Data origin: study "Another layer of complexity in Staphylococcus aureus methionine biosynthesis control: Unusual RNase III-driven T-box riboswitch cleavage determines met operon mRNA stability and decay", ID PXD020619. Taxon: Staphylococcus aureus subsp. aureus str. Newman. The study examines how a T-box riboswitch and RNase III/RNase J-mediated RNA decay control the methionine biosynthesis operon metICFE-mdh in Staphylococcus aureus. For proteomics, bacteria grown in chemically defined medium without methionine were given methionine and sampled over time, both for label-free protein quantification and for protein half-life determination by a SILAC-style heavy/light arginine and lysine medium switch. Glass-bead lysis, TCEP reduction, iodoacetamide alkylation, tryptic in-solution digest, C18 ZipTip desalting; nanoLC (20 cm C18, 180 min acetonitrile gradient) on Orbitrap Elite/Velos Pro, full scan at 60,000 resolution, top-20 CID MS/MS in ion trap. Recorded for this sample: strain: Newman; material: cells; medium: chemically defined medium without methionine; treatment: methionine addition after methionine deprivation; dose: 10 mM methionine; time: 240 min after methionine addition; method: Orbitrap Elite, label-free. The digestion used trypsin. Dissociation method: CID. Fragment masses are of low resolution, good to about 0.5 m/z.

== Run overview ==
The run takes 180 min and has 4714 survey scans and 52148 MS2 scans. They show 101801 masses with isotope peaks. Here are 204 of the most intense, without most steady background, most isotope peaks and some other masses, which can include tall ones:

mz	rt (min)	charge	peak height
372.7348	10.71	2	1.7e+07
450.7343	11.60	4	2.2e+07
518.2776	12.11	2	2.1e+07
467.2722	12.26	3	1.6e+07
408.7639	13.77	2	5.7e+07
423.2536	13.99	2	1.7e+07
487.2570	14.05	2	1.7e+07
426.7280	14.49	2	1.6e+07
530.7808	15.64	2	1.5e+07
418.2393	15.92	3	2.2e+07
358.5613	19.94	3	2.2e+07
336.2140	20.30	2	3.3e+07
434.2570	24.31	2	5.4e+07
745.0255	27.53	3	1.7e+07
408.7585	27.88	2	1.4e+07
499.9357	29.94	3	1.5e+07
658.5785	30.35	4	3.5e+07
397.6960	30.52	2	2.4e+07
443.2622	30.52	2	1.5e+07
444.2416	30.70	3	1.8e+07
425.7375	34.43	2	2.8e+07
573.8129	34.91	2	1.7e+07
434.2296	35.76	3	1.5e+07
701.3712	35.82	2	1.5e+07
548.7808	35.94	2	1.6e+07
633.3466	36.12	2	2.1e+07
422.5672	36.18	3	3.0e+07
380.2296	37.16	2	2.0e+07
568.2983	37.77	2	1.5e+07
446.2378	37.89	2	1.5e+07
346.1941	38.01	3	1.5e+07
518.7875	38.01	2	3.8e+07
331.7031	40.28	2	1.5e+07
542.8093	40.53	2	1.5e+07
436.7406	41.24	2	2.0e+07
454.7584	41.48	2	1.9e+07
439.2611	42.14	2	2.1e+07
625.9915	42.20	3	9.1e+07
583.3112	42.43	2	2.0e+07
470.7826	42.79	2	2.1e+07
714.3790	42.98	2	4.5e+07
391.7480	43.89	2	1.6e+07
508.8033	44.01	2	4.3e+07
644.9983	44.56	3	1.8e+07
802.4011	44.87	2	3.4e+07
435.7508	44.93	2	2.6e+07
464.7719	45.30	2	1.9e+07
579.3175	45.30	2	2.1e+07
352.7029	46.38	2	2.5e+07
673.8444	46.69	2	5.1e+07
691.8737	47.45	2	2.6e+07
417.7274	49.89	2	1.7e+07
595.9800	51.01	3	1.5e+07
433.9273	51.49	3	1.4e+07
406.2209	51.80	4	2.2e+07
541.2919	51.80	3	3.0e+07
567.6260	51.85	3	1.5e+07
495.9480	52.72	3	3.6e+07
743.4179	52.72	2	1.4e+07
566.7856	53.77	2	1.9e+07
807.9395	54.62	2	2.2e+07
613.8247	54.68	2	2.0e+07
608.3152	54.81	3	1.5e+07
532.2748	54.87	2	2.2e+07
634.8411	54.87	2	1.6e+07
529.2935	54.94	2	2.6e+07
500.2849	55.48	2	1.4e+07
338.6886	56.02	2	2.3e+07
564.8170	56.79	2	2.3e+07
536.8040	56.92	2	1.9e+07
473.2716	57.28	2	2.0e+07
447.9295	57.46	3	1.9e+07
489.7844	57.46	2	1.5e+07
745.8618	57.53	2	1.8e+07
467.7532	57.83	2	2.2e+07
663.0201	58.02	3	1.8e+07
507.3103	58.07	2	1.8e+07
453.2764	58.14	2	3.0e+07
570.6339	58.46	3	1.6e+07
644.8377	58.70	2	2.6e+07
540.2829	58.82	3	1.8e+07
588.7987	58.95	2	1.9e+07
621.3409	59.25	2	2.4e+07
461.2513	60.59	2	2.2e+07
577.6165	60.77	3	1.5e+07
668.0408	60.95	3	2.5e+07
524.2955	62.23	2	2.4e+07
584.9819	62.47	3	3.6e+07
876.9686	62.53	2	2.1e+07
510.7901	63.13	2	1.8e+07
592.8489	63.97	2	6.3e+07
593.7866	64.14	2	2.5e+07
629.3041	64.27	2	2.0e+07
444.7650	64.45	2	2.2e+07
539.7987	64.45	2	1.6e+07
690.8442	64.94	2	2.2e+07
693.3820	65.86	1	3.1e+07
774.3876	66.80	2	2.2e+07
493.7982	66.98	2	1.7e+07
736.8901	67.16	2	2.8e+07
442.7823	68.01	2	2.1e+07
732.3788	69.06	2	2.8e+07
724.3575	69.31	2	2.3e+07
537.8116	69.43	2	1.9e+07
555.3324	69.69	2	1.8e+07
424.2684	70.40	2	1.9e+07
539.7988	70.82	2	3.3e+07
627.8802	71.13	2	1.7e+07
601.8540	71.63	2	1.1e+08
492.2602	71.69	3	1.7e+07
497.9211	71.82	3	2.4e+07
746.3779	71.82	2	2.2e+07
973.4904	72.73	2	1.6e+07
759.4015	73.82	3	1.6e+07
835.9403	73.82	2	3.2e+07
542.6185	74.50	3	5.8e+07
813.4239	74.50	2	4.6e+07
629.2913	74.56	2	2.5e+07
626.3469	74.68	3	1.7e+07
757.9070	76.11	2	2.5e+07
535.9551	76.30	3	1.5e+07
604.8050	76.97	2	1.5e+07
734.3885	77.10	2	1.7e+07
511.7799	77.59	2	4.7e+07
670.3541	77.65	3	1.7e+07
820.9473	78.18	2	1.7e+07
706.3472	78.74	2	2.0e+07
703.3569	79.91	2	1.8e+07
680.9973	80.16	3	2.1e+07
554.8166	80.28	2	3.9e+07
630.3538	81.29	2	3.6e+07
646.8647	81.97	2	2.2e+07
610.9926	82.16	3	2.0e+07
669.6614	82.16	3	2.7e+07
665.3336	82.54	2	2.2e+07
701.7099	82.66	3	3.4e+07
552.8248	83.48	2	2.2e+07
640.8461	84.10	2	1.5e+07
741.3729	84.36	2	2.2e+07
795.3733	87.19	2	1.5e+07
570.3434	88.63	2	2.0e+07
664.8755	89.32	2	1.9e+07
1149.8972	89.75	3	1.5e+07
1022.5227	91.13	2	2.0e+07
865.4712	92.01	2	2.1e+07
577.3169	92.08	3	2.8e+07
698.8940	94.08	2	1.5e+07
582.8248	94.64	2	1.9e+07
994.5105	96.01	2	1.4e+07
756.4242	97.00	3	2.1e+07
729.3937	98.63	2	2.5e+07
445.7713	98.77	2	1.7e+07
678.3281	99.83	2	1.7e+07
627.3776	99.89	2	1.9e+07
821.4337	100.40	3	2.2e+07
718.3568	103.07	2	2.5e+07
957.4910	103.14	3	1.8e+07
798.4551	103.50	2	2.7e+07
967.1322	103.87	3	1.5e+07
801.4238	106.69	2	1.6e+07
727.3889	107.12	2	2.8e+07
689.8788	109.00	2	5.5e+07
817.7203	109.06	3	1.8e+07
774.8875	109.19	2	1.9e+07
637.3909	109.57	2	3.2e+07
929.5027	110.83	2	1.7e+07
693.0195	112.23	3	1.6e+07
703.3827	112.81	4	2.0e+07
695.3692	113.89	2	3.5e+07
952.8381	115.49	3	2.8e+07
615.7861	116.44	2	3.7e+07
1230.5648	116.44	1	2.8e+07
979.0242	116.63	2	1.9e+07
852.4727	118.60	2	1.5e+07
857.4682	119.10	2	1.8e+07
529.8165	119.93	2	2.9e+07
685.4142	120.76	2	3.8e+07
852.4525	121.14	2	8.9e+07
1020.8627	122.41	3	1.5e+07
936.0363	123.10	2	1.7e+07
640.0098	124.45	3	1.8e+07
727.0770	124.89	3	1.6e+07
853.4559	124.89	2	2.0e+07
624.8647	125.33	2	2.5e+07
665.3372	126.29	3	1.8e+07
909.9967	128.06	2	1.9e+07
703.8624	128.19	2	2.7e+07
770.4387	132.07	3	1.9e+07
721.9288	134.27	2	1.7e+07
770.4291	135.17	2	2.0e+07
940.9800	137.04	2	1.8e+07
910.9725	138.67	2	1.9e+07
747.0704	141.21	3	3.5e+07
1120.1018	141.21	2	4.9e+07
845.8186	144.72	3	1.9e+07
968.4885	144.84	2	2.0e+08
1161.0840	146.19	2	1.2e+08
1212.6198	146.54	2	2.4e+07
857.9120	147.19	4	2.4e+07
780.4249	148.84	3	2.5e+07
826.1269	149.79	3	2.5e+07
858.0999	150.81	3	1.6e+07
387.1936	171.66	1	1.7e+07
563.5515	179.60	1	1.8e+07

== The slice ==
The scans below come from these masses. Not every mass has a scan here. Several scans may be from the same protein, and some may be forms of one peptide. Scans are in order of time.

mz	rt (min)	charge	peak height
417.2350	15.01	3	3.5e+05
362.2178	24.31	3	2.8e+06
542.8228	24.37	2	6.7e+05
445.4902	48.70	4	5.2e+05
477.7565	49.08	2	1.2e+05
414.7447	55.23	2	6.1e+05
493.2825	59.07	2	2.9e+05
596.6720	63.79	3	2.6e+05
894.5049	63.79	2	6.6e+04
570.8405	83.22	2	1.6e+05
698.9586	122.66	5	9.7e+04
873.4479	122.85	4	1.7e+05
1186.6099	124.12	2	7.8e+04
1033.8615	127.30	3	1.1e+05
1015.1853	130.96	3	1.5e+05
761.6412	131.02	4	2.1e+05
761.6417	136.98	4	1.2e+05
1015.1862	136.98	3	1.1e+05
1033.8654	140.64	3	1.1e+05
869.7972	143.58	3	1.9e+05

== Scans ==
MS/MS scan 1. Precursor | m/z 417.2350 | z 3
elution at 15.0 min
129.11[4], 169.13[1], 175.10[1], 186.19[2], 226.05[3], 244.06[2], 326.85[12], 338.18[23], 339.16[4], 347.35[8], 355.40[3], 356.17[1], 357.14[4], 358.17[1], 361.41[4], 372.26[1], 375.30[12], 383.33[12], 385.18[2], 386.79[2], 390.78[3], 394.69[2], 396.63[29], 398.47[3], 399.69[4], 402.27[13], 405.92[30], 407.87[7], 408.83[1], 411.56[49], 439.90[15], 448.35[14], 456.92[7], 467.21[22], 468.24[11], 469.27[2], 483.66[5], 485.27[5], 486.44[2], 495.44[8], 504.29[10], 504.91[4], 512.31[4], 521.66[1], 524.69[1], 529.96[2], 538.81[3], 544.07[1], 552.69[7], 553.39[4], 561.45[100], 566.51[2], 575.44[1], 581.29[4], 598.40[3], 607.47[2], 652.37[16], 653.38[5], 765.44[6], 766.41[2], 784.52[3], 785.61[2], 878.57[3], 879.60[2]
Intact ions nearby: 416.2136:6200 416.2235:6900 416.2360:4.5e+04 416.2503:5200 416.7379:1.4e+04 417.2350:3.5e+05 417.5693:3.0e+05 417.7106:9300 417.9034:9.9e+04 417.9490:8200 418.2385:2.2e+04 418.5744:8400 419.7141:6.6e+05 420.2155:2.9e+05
Putative peptide: KNEIIK(+57.02)EYR - favoured, 70% or something unlisted - outside chance, 30%
Protein: Small ribosomal subunit protein uS15 (rpsO, A6QGH2), if the peptide is right
Assignments:
ion	m/z
y2+ +YR	338.18
y3+ +E	467.21
y4+ +K(+57.02)	652.37
y4++	326.85
y6+ +II	878.57
y6++	439.90
y7++ +E	504.29
y8++ +N	561.45
b4+	485.27
b5+ +I	598.40
b7++ +K(+57.02)E	456.92
b5-NH3+	581.29
y5++ or b6-H2O++	383.33
p-H2O+++	411.56
b4+ iso1	486.44
y4+ iso1	653.38
y6+ iso1	879.60

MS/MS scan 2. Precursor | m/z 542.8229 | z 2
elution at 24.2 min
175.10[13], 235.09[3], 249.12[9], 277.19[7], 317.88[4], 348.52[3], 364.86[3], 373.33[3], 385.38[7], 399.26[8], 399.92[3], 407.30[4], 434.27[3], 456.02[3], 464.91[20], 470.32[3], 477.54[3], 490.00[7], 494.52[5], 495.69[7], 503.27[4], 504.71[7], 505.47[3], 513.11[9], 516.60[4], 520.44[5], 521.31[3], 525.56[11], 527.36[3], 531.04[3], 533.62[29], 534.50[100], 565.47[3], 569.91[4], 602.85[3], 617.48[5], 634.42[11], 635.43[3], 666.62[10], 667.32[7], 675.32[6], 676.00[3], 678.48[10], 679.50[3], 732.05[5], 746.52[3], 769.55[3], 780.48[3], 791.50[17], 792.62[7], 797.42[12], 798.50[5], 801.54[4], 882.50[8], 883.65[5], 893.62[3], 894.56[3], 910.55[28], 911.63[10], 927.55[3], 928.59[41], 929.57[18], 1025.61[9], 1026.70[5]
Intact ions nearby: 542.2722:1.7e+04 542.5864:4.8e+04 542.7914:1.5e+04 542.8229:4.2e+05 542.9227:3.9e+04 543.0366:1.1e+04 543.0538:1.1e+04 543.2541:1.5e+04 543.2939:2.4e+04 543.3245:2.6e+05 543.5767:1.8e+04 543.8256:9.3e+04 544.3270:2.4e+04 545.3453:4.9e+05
Putative peptide: RHLLNYLR - secure, 99%
Protein: Small ribosomal subunit protein uS15 (rpsO, A6QGH2)
Assignments:
ion	m/z
y1+ +R	175.10
y4+ +NYL	565.47
y5+ +L	678.48
y6+ +L	791.50
y7+ +H	928.59
y7++	464.91
b3+ +RHL	407.30
b4+ +L	520.44
b5+ +N	634.42
b6+ +Y	797.42
b7+ +L	910.55
y3-NH3+	434.27
b2-NH3+	277.19
b4-NH3+	503.27
b6-NH3+	780.48
b7-NH3+	893.62
p-H2O++	533.62
b5+ iso1	635.43
y5+ iso1	679.50
y6+ iso1	792.62
b6+ iso1	798.50
b7+ iso1	911.63
y7+ iso1	929.57

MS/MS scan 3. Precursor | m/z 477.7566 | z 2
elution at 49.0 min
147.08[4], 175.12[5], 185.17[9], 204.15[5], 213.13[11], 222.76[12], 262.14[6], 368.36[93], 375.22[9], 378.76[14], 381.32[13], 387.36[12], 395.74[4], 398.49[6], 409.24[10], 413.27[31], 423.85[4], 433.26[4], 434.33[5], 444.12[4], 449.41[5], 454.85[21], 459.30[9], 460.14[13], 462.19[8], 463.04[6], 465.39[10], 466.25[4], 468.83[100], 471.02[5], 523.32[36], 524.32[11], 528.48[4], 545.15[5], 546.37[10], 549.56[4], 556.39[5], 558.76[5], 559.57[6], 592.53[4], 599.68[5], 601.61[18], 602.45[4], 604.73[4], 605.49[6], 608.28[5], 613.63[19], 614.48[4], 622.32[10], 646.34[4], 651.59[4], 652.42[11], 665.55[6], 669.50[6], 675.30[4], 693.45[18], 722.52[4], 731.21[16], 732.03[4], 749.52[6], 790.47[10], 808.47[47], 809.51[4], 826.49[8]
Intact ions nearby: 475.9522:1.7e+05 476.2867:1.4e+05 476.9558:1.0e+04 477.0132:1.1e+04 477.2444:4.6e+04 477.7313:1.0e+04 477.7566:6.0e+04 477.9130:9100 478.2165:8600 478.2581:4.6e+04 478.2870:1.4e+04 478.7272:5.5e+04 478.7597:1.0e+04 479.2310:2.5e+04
Putative peptide: ERLFFDK - secure, 99%
Protein: Uncharacterized protein (NWMN_0641, A0A0H3KEX5)
Assignments:
ion	m/z
y1+ +K	147.08
y2+ +D	262.14
y3+ +F	409.24
y4+ +F	556.39
y5+ +L	669.50
y6++ +R	413.27
b4+	546.37
b5+ +F	693.45
b6+ +D	808.47
y5-NH3+	652.42
b3-H2O+	381.32
b4-H2O+	528.48
b6-H2O+	790.47
p-H2O++	468.83
b6+ iso1	809.51

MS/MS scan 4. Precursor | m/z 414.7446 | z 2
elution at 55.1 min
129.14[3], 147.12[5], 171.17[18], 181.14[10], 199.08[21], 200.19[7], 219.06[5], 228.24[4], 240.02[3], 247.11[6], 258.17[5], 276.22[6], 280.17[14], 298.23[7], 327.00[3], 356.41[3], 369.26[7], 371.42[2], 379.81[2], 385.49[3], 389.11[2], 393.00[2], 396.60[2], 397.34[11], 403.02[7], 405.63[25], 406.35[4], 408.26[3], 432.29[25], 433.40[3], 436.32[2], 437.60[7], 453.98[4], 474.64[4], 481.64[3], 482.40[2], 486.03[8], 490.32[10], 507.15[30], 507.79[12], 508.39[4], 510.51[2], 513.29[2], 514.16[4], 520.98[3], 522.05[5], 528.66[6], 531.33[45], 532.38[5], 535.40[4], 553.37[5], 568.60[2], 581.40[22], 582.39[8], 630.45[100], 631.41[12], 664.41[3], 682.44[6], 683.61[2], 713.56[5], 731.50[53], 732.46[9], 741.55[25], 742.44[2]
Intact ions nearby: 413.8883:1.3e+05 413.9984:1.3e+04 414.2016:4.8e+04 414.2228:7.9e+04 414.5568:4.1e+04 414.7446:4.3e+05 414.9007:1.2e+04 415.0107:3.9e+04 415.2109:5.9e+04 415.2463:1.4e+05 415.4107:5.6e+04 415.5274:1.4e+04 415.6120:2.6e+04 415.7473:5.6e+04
Putative peptide: none found

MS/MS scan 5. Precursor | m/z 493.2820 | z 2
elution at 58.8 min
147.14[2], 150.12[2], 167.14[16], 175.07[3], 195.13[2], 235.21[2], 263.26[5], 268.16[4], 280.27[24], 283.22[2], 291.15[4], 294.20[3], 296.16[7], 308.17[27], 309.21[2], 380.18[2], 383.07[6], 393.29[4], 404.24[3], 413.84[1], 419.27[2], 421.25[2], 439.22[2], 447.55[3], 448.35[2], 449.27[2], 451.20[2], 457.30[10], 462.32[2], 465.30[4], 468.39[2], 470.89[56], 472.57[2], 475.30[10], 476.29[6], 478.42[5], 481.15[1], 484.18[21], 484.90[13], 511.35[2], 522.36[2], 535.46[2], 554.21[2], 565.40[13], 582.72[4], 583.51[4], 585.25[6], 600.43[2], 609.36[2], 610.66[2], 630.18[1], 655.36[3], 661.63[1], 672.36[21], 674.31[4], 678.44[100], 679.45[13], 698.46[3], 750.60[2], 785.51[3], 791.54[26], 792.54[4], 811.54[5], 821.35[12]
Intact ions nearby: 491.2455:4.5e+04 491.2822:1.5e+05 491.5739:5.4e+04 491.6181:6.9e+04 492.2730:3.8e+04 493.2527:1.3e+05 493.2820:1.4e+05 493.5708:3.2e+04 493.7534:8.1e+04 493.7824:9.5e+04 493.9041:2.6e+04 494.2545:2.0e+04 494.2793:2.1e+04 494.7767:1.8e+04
Relative to scan 2, this peptide measures about 99.08 Da lighter. Recurring here: that scan's y1+, y4+, y5+ and y6+. Moved by the same mass: scan 2's b3+ to 308.17 (b2+ here), b4+ to 421.25 (b3+ here), b5+ to 535.46 (b4+ here), b6+ to 698.46 (b5+ here), b7+ to 811.54 (b6+ here).
Putative peptide: H(+57.02)LLNYLR - uncertain, 55% or (+57.02)-HLLNYLR - outside chance, 30%
The peaks do not settle the modification site.
Protein: Small ribosomal subunit protein uS15 (rpsO, A6QGH2)
Assignments (best match):
ion	m/z
y1+ +R	175.07
y3+ +YL	451.20
y4+ +N	565.40
y4++	283.22
y5+ +L	678.44
y6+ +L	791.54
b2+ +H(+57.02)L	308.17
b3+ +L	421.25
b4+ +N	535.46
b5+ +Y	698.46
b6+ +L	811.54
a1+	167.14
a2+	280.27
a3+	393.29
p-H2O++	484.18
y5+ iso1	679.45
y6+ iso1	792.54

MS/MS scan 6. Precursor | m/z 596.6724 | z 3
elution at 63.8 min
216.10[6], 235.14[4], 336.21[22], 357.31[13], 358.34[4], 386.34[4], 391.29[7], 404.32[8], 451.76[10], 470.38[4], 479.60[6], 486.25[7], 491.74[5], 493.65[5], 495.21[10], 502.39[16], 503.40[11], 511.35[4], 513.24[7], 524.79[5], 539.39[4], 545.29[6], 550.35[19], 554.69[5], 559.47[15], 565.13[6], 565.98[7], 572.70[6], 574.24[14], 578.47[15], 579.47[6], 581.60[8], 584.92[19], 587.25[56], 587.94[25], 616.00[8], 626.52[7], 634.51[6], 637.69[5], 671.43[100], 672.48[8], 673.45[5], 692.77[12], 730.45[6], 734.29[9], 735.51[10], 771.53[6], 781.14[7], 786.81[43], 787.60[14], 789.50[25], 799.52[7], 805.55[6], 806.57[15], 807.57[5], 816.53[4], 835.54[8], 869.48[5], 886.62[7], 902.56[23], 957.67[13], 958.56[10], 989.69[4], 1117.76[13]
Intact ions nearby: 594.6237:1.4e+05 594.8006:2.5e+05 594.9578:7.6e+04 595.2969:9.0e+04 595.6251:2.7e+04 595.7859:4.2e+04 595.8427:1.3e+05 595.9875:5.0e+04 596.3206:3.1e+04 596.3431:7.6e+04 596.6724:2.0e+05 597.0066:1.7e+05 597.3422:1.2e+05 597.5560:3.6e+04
Putative peptide: KAAEILYISQPAVTQR - secure, 99%
Protein: Uncharacterized protein (NWMN_0641, A0A0H3KEX5)
Assignments:
ion	m/z
y3+ +TQR	404.32
y5+ +AV	574.24
y6+ +P	671.43
y6++	336.21
y7+ +Q	799.52
y8+ +S	886.62
b5+	513.24
b6+ +L	626.52
b7+ +Y	789.50
b8+ +I	902.56
b8++	451.76
b9+ +S	989.69
b10+ +Q	1117.76
b10++	559.47
b13++ +PAV	692.77
y8-NH3+	869.48
b7-H2O+	771.53
b10-H2O++	550.35
b9++ or b5-H2O+	495.21
y6+ iso1	672.48

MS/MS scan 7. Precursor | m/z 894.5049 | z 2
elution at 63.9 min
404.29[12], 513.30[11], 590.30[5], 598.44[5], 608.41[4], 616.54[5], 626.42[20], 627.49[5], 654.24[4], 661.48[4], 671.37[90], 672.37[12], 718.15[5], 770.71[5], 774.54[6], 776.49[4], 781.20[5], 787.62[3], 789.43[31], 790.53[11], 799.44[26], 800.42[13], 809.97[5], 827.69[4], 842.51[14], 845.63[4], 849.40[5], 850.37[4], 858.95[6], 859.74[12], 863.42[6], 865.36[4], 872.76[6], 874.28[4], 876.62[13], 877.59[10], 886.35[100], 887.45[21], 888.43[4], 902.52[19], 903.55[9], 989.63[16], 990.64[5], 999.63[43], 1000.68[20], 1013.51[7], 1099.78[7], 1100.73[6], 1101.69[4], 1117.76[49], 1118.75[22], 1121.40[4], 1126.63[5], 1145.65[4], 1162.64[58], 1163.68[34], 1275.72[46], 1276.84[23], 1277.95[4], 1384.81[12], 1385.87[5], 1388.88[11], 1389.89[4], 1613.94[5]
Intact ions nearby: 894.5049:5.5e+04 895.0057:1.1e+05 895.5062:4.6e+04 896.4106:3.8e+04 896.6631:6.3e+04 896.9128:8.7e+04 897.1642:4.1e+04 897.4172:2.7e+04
The same neutral mass as scan 6, at another charge and at about the same time. Recurring here: scan 6's b7+, b8+, b9+, b10+, y3+, y6+, y7+ and y8+.
Putative peptide: KAAEILYISQPAVTQR - secure, 99%
Protein: Uncharacterized protein (NWMN_0641, A0A0H3KEX5)
Assignments:
ion	m/z
y3+ +TQR	404.29
y6+ +PAV	671.37
y7+ +Q	799.44
y8+ +S	886.35
y9+ +I	999.63
y10+ +Y	1162.64
y11+ +L	1275.72
y12+ +I	1388.88
b5+	513.30
b6+ +L	626.42
b7+ +Y	789.43
b8+ +I	902.52
b9+ +S	989.63
b10+ +Q	1117.76
b13+ +PAV	1384.81
b15+ +TQ	1613.94
y10-NH3+	1145.65
b6-H2O+	608.41
b10-H2O+	1099.78
a6+	598.44
b6+ iso1	627.49
y6+ iso1	672.37
b7+ iso1	790.53
y7+ iso1	800.42
y8+ iso1	887.45
b8+ iso1	903.55
b9+ iso1	990.64
y9+ iso1	1000.68
b10+ iso1	1118.75
y10+ iso1	1163.68
y11+ iso1	1276.84
b13+ iso1	1385.87
y12+ iso1	1389.89

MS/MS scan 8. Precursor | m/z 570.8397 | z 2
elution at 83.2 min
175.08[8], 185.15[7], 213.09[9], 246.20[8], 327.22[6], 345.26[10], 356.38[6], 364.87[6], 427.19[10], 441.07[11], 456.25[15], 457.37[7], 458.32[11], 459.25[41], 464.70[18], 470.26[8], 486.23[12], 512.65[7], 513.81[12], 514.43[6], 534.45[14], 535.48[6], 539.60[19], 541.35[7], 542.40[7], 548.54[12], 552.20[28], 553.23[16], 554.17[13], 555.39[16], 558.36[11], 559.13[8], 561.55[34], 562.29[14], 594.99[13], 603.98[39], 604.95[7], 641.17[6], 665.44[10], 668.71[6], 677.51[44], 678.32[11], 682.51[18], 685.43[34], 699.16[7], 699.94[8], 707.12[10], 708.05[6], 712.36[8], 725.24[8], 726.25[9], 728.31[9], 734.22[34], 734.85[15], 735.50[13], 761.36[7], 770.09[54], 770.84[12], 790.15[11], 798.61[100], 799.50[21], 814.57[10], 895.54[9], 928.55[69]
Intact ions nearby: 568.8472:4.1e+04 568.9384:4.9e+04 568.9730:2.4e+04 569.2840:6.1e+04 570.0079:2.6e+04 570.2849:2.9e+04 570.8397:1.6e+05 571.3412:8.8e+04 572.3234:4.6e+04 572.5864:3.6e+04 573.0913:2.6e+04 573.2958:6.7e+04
Putative peptide: LVNELLNVAR - secure, 99%
Protein: Sensor protein SrrB (srrB, Q9L523)
Assignments:
ion	m/z
y1+ +R	175.08
y2+ +A	246.20
y3+ +V	345.26
y4+ +N	459.25
y6+ +LL	685.43
y7+ +E	814.57
y8+ +N	928.55
y9++ +V	514.43
b2+ +LV	213.09
b4+ +NE	456.25
b6+ +LL	682.51
b8+ +NV	895.54
b6-NH3+	665.44
a2+	185.15
a5+	541.35
p-H2O++	561.55

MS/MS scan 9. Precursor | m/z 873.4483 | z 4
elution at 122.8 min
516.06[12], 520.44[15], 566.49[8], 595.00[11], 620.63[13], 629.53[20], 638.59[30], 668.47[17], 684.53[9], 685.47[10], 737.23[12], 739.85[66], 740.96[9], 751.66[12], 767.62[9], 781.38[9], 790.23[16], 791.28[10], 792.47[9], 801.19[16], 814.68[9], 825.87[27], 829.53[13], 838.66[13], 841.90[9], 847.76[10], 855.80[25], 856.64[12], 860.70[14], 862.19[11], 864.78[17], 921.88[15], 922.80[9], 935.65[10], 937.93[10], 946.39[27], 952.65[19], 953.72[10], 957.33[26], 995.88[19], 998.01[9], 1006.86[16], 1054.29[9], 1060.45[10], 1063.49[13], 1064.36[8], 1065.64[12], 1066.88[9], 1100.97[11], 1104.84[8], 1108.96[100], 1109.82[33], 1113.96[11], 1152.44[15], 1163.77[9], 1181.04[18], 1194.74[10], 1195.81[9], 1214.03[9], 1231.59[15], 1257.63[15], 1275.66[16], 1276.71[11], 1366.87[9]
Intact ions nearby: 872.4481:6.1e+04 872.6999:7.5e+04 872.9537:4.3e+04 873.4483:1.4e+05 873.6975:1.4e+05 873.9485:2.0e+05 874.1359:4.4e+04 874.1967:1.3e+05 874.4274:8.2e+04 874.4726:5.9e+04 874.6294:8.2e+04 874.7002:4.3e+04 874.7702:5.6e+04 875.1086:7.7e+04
Putative peptide: EYRVHETDTGSPEVQIAVLTAEINAVNEHLR - secure, 99%
Protein: Small ribosomal subunit protein uS15 (rpsO, A6QGH2)
Assignments:
ion	m/z
y5+	668.47
y6+ +V	767.62
y7+ +A	838.66
y8+ +N	952.65
y9+ +I	1065.64
y10+ +E	1194.74
y12+ +TA	1366.87
y14++ +VL	790.23
y15++ +A	825.87
y17++ +QI	946.39
y18++ +V	995.88
y19++ +E	1060.45
y20++ +P	1108.96
y20+++	739.85
y21++ +S	1152.44
y22++ +G	1181.04
y23++ +T	1231.59
b5+	685.47
b8++ +ETD	516.06
b9++ +T	566.49
b10++ +G	595.00
b11+ +S	1275.66
b13++ +PE	751.66
b14++ +V	801.19
b16++ +QI	921.88
b17++ +A	957.33
b18++ +V	1006.86
b20++ +LT	1113.96
b22++ +AE	1214.03
b11-H2O+	1257.63
b11++ or b17+++	638.59
y8+ iso1	953.72
y10+ iso1	1195.81
b11+ iso1	1276.71

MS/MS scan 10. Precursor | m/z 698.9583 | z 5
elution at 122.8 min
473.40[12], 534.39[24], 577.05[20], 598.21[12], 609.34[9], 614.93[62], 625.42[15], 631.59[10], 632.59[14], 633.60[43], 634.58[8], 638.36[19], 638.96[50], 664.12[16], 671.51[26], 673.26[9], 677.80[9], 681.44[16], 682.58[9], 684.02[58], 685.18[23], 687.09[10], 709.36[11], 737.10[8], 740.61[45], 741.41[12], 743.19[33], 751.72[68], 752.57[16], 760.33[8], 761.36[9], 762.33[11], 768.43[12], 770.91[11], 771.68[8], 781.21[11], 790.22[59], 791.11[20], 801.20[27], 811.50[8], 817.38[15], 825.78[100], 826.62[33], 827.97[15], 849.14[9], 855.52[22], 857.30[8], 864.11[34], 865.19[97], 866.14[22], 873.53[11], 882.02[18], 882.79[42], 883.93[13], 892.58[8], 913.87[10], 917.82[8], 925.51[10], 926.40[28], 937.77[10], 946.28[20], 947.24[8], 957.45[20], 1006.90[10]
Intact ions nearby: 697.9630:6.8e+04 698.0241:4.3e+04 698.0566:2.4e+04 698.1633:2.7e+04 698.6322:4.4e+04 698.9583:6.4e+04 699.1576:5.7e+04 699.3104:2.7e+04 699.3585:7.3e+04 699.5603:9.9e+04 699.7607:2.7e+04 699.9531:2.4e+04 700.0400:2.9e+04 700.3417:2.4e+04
Same neutral mass as scan 9, in a different charge state and at about the same time. Shared peaks include that scan's b13++, y14++, y15++ and y17++.
Putative peptide: EYRVHETDTGSPEVQIAVLTAEINAVNEHLR - probable, 90%
Protein: Small ribosomal subunit protein uS15 (rpsO, A6QGH2)
Assignments:
ion	m/z
y11++	633.60
y12++ +T	684.02
y13++ +L	740.61
y14++ +V	790.22
y15++ +A	825.78
y16++ +I	882.02
y17++ +Q	946.28
b13++	751.72
b15++ +VQ	865.19
b16+++ +I	614.93
b11++ or b17+++	638.36

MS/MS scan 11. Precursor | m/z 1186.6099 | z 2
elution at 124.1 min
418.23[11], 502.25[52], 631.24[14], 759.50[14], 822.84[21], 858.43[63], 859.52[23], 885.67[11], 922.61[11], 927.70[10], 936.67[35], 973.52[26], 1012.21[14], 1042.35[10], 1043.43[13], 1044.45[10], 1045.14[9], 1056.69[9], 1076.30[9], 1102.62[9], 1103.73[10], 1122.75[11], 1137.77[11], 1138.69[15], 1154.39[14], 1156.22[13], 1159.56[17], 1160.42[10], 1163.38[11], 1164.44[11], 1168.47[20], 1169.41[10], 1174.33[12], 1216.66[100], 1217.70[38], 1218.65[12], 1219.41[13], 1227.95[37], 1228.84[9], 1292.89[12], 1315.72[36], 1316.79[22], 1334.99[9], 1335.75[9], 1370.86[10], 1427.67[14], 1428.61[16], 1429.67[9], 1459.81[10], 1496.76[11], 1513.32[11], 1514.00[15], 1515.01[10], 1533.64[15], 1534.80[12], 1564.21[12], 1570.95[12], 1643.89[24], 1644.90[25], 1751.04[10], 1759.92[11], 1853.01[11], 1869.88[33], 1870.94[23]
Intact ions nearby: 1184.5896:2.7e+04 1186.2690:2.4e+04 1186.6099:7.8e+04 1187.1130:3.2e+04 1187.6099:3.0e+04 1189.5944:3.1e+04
Putative peptide: GIITDLDNTLVGWDVKEPTER at M+1 - favoured, 80% or GIITDLDN(+0.98)TLVGWDVKEPTER - outside chance, 15%
The 1 Da shift has two readings: isotope or deamidation.
Protein: Hydrolase, HAD-superfamily, subfamily IIIA (NWMN_1500, A0A0H3KD20)
Assignments (best match):
ion	m/z
y4+	502.25
y5+ +E	631.24
y6+ +K	759.50
y7+ +V	858.43
y8+ +D	973.52
y9+ +W	1159.56
y10+ +G	1216.66
y11+ +V	1315.72
y12+ +L	1428.61
y14+ +NT	1643.89
y16++ +LD	936.67
b10+	1056.69
b17+	1869.88
b11-H2O+	1137.77
b11-NH3+	1138.69
b14-NH3+	1496.76
b17-NH3+	1853.01
y7+ iso1	859.52
y9+ iso1	1160.42
y10+ iso1	1217.70
y11+ iso1	1316.79
y12+ iso1	1429.67
y14+ iso1	1644.90
b17+ iso1	1870.94

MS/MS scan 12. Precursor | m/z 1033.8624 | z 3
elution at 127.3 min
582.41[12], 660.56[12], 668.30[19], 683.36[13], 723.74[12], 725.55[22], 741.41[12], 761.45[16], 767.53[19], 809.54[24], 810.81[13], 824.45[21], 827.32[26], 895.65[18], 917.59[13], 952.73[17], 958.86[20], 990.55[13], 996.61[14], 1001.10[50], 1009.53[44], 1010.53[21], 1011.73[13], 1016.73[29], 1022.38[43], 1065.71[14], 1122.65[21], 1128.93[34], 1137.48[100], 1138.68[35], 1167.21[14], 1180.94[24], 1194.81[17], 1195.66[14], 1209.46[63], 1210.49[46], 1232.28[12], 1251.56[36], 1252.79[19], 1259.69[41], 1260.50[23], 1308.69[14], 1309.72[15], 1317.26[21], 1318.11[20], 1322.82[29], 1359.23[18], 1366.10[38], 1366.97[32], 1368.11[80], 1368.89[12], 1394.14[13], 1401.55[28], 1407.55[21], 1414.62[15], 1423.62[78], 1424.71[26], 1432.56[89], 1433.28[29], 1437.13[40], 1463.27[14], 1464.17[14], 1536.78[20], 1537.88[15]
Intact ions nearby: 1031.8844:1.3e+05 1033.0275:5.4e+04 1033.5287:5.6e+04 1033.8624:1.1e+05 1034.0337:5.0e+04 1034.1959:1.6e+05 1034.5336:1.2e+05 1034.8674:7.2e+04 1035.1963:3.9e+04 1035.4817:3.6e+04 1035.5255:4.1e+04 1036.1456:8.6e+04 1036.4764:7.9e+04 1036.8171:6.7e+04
Putative peptide: unknown

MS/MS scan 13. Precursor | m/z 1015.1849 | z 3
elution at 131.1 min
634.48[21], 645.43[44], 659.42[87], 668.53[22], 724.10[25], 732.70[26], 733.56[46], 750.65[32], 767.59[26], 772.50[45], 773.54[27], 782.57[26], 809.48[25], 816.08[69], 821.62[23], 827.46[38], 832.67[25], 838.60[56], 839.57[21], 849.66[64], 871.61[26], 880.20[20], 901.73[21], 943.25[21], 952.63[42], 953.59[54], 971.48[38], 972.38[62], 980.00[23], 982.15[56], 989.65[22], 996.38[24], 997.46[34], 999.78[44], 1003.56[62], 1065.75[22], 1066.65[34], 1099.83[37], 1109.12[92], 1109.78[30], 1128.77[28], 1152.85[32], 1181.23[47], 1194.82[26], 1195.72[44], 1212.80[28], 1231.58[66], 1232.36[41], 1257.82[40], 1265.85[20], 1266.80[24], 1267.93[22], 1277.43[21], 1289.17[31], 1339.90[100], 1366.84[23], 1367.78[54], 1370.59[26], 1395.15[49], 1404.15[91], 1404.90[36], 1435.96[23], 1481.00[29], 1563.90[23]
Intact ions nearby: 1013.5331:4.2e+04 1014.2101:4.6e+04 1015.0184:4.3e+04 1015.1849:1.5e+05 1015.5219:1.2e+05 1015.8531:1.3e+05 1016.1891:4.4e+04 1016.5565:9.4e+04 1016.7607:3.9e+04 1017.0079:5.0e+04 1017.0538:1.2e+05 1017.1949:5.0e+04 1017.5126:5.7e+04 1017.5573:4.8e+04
Against scan 9, the neutral mass is about 447.23 Da lighter. Shared peaks include scan 9's y5+, y6+, y7+, y18++, y20++, y21++, y22++ and y23++.
Putative peptide: VHETDTGSPEVQIAVLTAEIN(+0.98)AVNEHLR - probable, 85% or VHETDTGSPEVQIAVLTAEINAVN(+0.98)EHLR - outside chance, 10%
The peaks do not settle the modification site.
Protein: Small ribosomal subunit protein uS15 (rpsO, A6QGH2)
Assignments (best match):
ion	m/z
y5+	668.53
y6+ +V	767.59
y7+ +A	838.60
y8+ +N(+0.98)	953.59
y9+ +I	1066.65
y10+ +E	1195.72
y11+ +A	1266.80
y12+ +T	1367.78
y13+ +L	1481.00
y18++	996.38
y20++ +PE	1109.12
y21++ +S	1152.85
y22++ +G	1181.23
y23++ +T	1231.58
y24++ +D	1289.17
y25++ +T	1339.90
y26++ +E	1404.15
b8+	827.46
b15+	1563.90
b15++	782.57
b19++	989.65
b8-H2O+	809.48
b14-H2O++	724.10
y23+++ or y7-NH3+	821.62
y7+ iso1	839.57
y11+ iso1	1267.93

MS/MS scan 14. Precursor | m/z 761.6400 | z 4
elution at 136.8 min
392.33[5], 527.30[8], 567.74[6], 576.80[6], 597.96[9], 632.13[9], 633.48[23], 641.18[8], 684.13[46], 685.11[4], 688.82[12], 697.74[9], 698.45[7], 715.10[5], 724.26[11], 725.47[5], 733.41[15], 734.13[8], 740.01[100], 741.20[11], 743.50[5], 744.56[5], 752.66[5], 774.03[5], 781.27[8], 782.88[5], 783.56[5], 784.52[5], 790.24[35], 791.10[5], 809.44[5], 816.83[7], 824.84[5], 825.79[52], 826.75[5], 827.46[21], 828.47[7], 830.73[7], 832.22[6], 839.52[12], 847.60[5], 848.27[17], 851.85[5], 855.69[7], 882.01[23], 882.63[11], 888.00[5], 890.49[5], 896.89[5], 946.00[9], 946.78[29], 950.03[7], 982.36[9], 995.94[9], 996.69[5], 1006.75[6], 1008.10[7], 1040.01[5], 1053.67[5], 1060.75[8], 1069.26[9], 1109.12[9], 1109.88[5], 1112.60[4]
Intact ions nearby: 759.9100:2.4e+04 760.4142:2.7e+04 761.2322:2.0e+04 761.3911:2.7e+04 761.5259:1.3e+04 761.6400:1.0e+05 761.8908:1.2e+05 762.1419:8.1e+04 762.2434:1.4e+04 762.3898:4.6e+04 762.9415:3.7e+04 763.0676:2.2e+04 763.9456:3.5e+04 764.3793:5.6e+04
The same neutral mass as scan 13, in a different charge state, but 6 min later. A modification may sit on another residue here, which would move the fragments between the two sites. The peaks in common include that scan's b8+, b15++, y18++ and y20++.
Putative peptide: VHETDTGSPEVQ(+0.98)IAVLTAEINAVNEHLR - probable, 90%
Protein: Small ribosomal subunit protein uS15 (rpsO, A6QGH2)
Assignments:
ion	m/z
y10++	597.96
y11++ +A	633.48
y12++ +T	684.13
y14++ +VL	790.24
y15++ +A	825.79
y16++ +I	882.01
y17++ +Q(+0.98)	946.78
y18++ +V	995.94
y19++ +E	1060.75
y20++ +P	1109.12
y20+++	740.01
y27+++	982.36
b8+	827.46
b13++	697.74
b14++ +A	733.41
b15++ +V	782.88
b16++ +L	839.52
b14-H2O++	724.26
b8+ iso1	828.47

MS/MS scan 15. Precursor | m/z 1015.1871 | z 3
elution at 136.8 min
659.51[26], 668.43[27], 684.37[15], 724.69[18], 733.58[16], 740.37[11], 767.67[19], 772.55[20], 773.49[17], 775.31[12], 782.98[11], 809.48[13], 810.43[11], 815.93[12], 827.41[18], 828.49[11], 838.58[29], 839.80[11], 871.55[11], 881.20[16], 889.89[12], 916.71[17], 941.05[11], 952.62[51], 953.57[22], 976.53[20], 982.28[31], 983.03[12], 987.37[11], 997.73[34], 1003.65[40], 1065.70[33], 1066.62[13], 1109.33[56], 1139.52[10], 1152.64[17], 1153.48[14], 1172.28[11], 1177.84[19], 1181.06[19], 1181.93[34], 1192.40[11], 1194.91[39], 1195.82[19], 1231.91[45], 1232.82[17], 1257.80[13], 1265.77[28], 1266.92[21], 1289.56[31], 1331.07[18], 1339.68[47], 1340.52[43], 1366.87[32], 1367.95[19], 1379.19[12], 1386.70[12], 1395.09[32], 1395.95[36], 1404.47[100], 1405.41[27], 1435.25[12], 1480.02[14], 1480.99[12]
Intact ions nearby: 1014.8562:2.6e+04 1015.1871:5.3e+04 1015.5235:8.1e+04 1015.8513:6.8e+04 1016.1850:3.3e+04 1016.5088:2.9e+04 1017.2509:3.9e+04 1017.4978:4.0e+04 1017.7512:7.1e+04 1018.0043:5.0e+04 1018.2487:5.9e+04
The same precursor as scan 13, but 6 min later. A modification may sit on another residue here, which would move the fragments between the two sites. Shared peaks include that scan's y5+, y6+, y7+, y20++, y23++, y24++, y25++ and y26++.
Putative peptide: VHETDTGSPEVQ(+0.98)IAVLTAEINAVNEHLR - uncertain, 50% or VHETDTGSPEVQIAVLTAEIN(+0.98)AVNEHLR - outside chance, 10% or something unlisted - uncertain, 40%
The peaks do not settle the modification site.
Protein: Small ribosomal subunit protein uS15 (rpsO, A6QGH2), if the peptide is right
Assignments (best match):
ion	m/z
y5+	668.43
y6+ +V	767.67
y7+ +A	838.58
y8+ +N	952.62
y9+ +I	1065.70
y10+ +E	1194.91
y11+ +A	1265.77
y12+ +T	1366.87
y13+ +L	1480.02
y20++	1109.33
y23++ +TGS	1231.91
y24++ +D	1289.56
y25++ +T	1339.68
y26++ +E	1404.47
y27+++ +H	982.28
b7+	740.37
b8+ +S	827.41
b11+ +PEV	1152.64
b14++ +Q(+0.98)IA	733.58
b15++ +V	782.98
b22++	1139.52
b27++	1435.25
b8-H2O+	809.48
b17-H2O++	881.20
b18-H2O++	916.71
b8+ iso1	828.49
y8+ iso1	953.57
y9+ iso1	1066.62
b11+ iso1	1153.48
y10+ iso1	1195.82
y11+ iso1	1266.92
y12+ iso1	1367.95
y13+ iso1	1480.99

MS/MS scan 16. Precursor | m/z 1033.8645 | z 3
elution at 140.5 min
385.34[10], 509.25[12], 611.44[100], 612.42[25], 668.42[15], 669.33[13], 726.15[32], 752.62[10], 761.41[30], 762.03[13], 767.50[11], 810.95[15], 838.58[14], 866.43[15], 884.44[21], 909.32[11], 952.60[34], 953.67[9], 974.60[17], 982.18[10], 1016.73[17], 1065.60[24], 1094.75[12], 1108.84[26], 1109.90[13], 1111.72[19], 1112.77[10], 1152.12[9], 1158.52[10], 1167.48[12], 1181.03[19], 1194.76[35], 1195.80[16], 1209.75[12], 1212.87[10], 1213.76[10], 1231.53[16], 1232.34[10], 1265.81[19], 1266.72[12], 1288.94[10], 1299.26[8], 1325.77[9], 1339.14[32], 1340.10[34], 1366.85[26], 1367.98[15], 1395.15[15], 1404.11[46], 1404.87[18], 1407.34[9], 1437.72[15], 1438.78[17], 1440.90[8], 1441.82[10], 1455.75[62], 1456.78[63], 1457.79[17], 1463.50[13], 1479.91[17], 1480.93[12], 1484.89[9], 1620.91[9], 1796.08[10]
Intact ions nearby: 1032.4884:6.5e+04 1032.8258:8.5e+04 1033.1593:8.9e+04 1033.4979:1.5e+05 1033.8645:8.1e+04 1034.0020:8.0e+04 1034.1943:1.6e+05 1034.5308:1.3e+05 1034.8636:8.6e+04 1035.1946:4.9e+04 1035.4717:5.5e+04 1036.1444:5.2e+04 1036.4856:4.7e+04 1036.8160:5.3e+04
Putative peptide: (+57.02)-VHETDTGSPEVQIAVLTAEINAVNEHLR - uncertain, 45% or VH(+57.02)ETDTGSPEVQIAVLTAEINAVNEHLR - outside chance, 25% or something unlisted - outside chance, 30%
The peaks do not settle the modification site.
Protein: Small ribosomal subunit protein uS15 (rpsO, A6QGH2), if the peptide is right
Assignments (best match):
ion	m/z
y5+	668.42
y6+ +V	767.50
y7+ +A	838.58
y8+ +N	952.60
y9+ +I	1065.60
y10+ +E	1194.76
y11+ +A	1265.81
y12+ +T	1366.85
y13+ +L	1479.91
y20++	1108.84
y21++ +S	1152.12
y22++ +G	1181.03
y23++ +T	1231.53
y24++ +D	1288.94
y25++ +T	1339.14
y26++ +E	1404.11
y27+++ +H	982.18
b8+	884.44
b11+ +PEV	1209.75
b13++ +QI	726.15
b14++ +A	761.41
b15+ +V	1620.91
b15++	810.95
b22++	1167.48
b8-H2O+	866.43
b14-H2O++	752.62
b27++ or y27-H2O++	1463.50
y10+ iso1	1195.80
y11+ iso1	1266.72
y12+ iso1	1367.98
y13+ iso1	1480.93

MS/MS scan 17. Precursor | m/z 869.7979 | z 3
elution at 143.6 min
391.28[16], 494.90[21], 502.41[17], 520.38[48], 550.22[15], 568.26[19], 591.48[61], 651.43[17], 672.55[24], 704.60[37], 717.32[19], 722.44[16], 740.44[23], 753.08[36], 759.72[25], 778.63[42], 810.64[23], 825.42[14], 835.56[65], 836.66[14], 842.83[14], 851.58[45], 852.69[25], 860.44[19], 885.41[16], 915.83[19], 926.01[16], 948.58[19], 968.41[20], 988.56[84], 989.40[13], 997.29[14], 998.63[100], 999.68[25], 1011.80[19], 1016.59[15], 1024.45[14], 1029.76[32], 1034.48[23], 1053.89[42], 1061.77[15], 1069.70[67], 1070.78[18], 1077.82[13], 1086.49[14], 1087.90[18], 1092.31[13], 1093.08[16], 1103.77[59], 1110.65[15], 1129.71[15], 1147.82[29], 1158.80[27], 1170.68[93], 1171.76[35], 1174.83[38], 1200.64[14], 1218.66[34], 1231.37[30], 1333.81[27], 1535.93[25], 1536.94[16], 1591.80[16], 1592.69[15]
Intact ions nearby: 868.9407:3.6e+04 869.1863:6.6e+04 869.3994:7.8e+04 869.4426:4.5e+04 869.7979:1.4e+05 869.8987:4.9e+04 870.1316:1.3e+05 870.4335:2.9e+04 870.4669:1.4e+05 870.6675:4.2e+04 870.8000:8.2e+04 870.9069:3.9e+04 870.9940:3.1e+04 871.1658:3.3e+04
Putative peptide: DDVTKLPFIEFQADPIYINQIK - secure, 99%
Protein: Uncharacterized protein (NWMN_0641, A0A0H3KEX5)
Assignments:
ion	m/z
y4+	502.41
y6+ +YI	778.63
y9+ +DPI	1103.77
y10+ +A	1174.83
b6+	672.55
b9+ +PFI	1029.76
b10+ +E	1158.80
b13++ +FQA	753.08
b14++ +D	810.64
b16++ +PI	915.83
b17++ +Y	997.29
b18++ +I	1053.89
b19++ +N	1110.65
b21++ +QI	1231.37
b9-H2O+	1011.80

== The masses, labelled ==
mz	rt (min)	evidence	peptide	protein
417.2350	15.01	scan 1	KNEIIK(+57.02)EYR (uncertain)	rpsO, if the peptide is right
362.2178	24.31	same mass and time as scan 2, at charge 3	RHLLNYLR	rpsO
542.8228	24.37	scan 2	RHLLNYLR	rpsO
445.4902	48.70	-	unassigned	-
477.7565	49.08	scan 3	ERLFFDK	Uncharacterized protein (A0A0H3KEX5)
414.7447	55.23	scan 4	unassigned	-
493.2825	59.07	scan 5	H(+57.02)LLNYLR (site uncertain)	rpsO
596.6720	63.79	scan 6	KAAEILYISQPAVTQR	Uncharacterized protein (A0A0H3KEX5)
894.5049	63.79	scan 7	KAAEILYISQPAVTQR	Uncharacterized protein (A0A0H3KEX5)
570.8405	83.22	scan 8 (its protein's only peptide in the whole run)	LVNELLNVAR	srrB (rests on one peptide)
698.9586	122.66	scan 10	EYRVHETDTGSPEVQIAVLTAEINAVNEHLR	rpsO
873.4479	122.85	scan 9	EYRVHETDTGSPEVQIAVLTAEINAVNEHLR	rpsO
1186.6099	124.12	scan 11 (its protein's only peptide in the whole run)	GIITDLDNTLVGWDVKEPTER at M+1 (uncertain)	Hydrolase, HAD-superfamily, subfamily IIIA (A0A0H3KD20) (rests on one peptide)
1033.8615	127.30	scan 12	unassigned	-
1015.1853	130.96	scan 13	VHETDTGSPEVQIAVLTAEIN(+0.98)AVNEHLR (site uncertain)	rpsO
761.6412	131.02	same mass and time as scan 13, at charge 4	VHETDTGSPEVQIAVLTAEIN(+0.98)AVNEHLR (site uncertain)	rpsO
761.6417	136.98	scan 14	VHETDTGSPEVQ(+0.98)IAVLTAEINAVNEHLR	rpsO
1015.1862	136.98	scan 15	VHETDTGSPEVQ(+0.98)IAVLTAEINAVNEHLR (uncertain)	rpsO, if the peptide is right
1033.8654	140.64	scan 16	(+57.02)-VHETDTGSPEVQIAVLTAEINAVNEHLR (only a guess)	rpsO, if the peptide is right
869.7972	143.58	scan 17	DDVTKLPFIEFQADPIYINQIK	Uncharacterized protein (A0A0H3KEX5)

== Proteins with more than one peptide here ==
- Scans 2, 5, 9, 10, 13 and 14: 4 peptides of Small ribosomal subunit protein uS15 (rpsO, A6QGH2). These scans cover residues 14-44 and 64-71 of its 89 residues. Scans 1, 15 and 16 may belong here too.
- Scans 3, 6, 7 and 17: 3 peptides of Uncharacterized protein (NWMN_0641, A0A0H3KEX5). These scans cover residues 20-35, 75-81 and 172-193 of its 288 residues.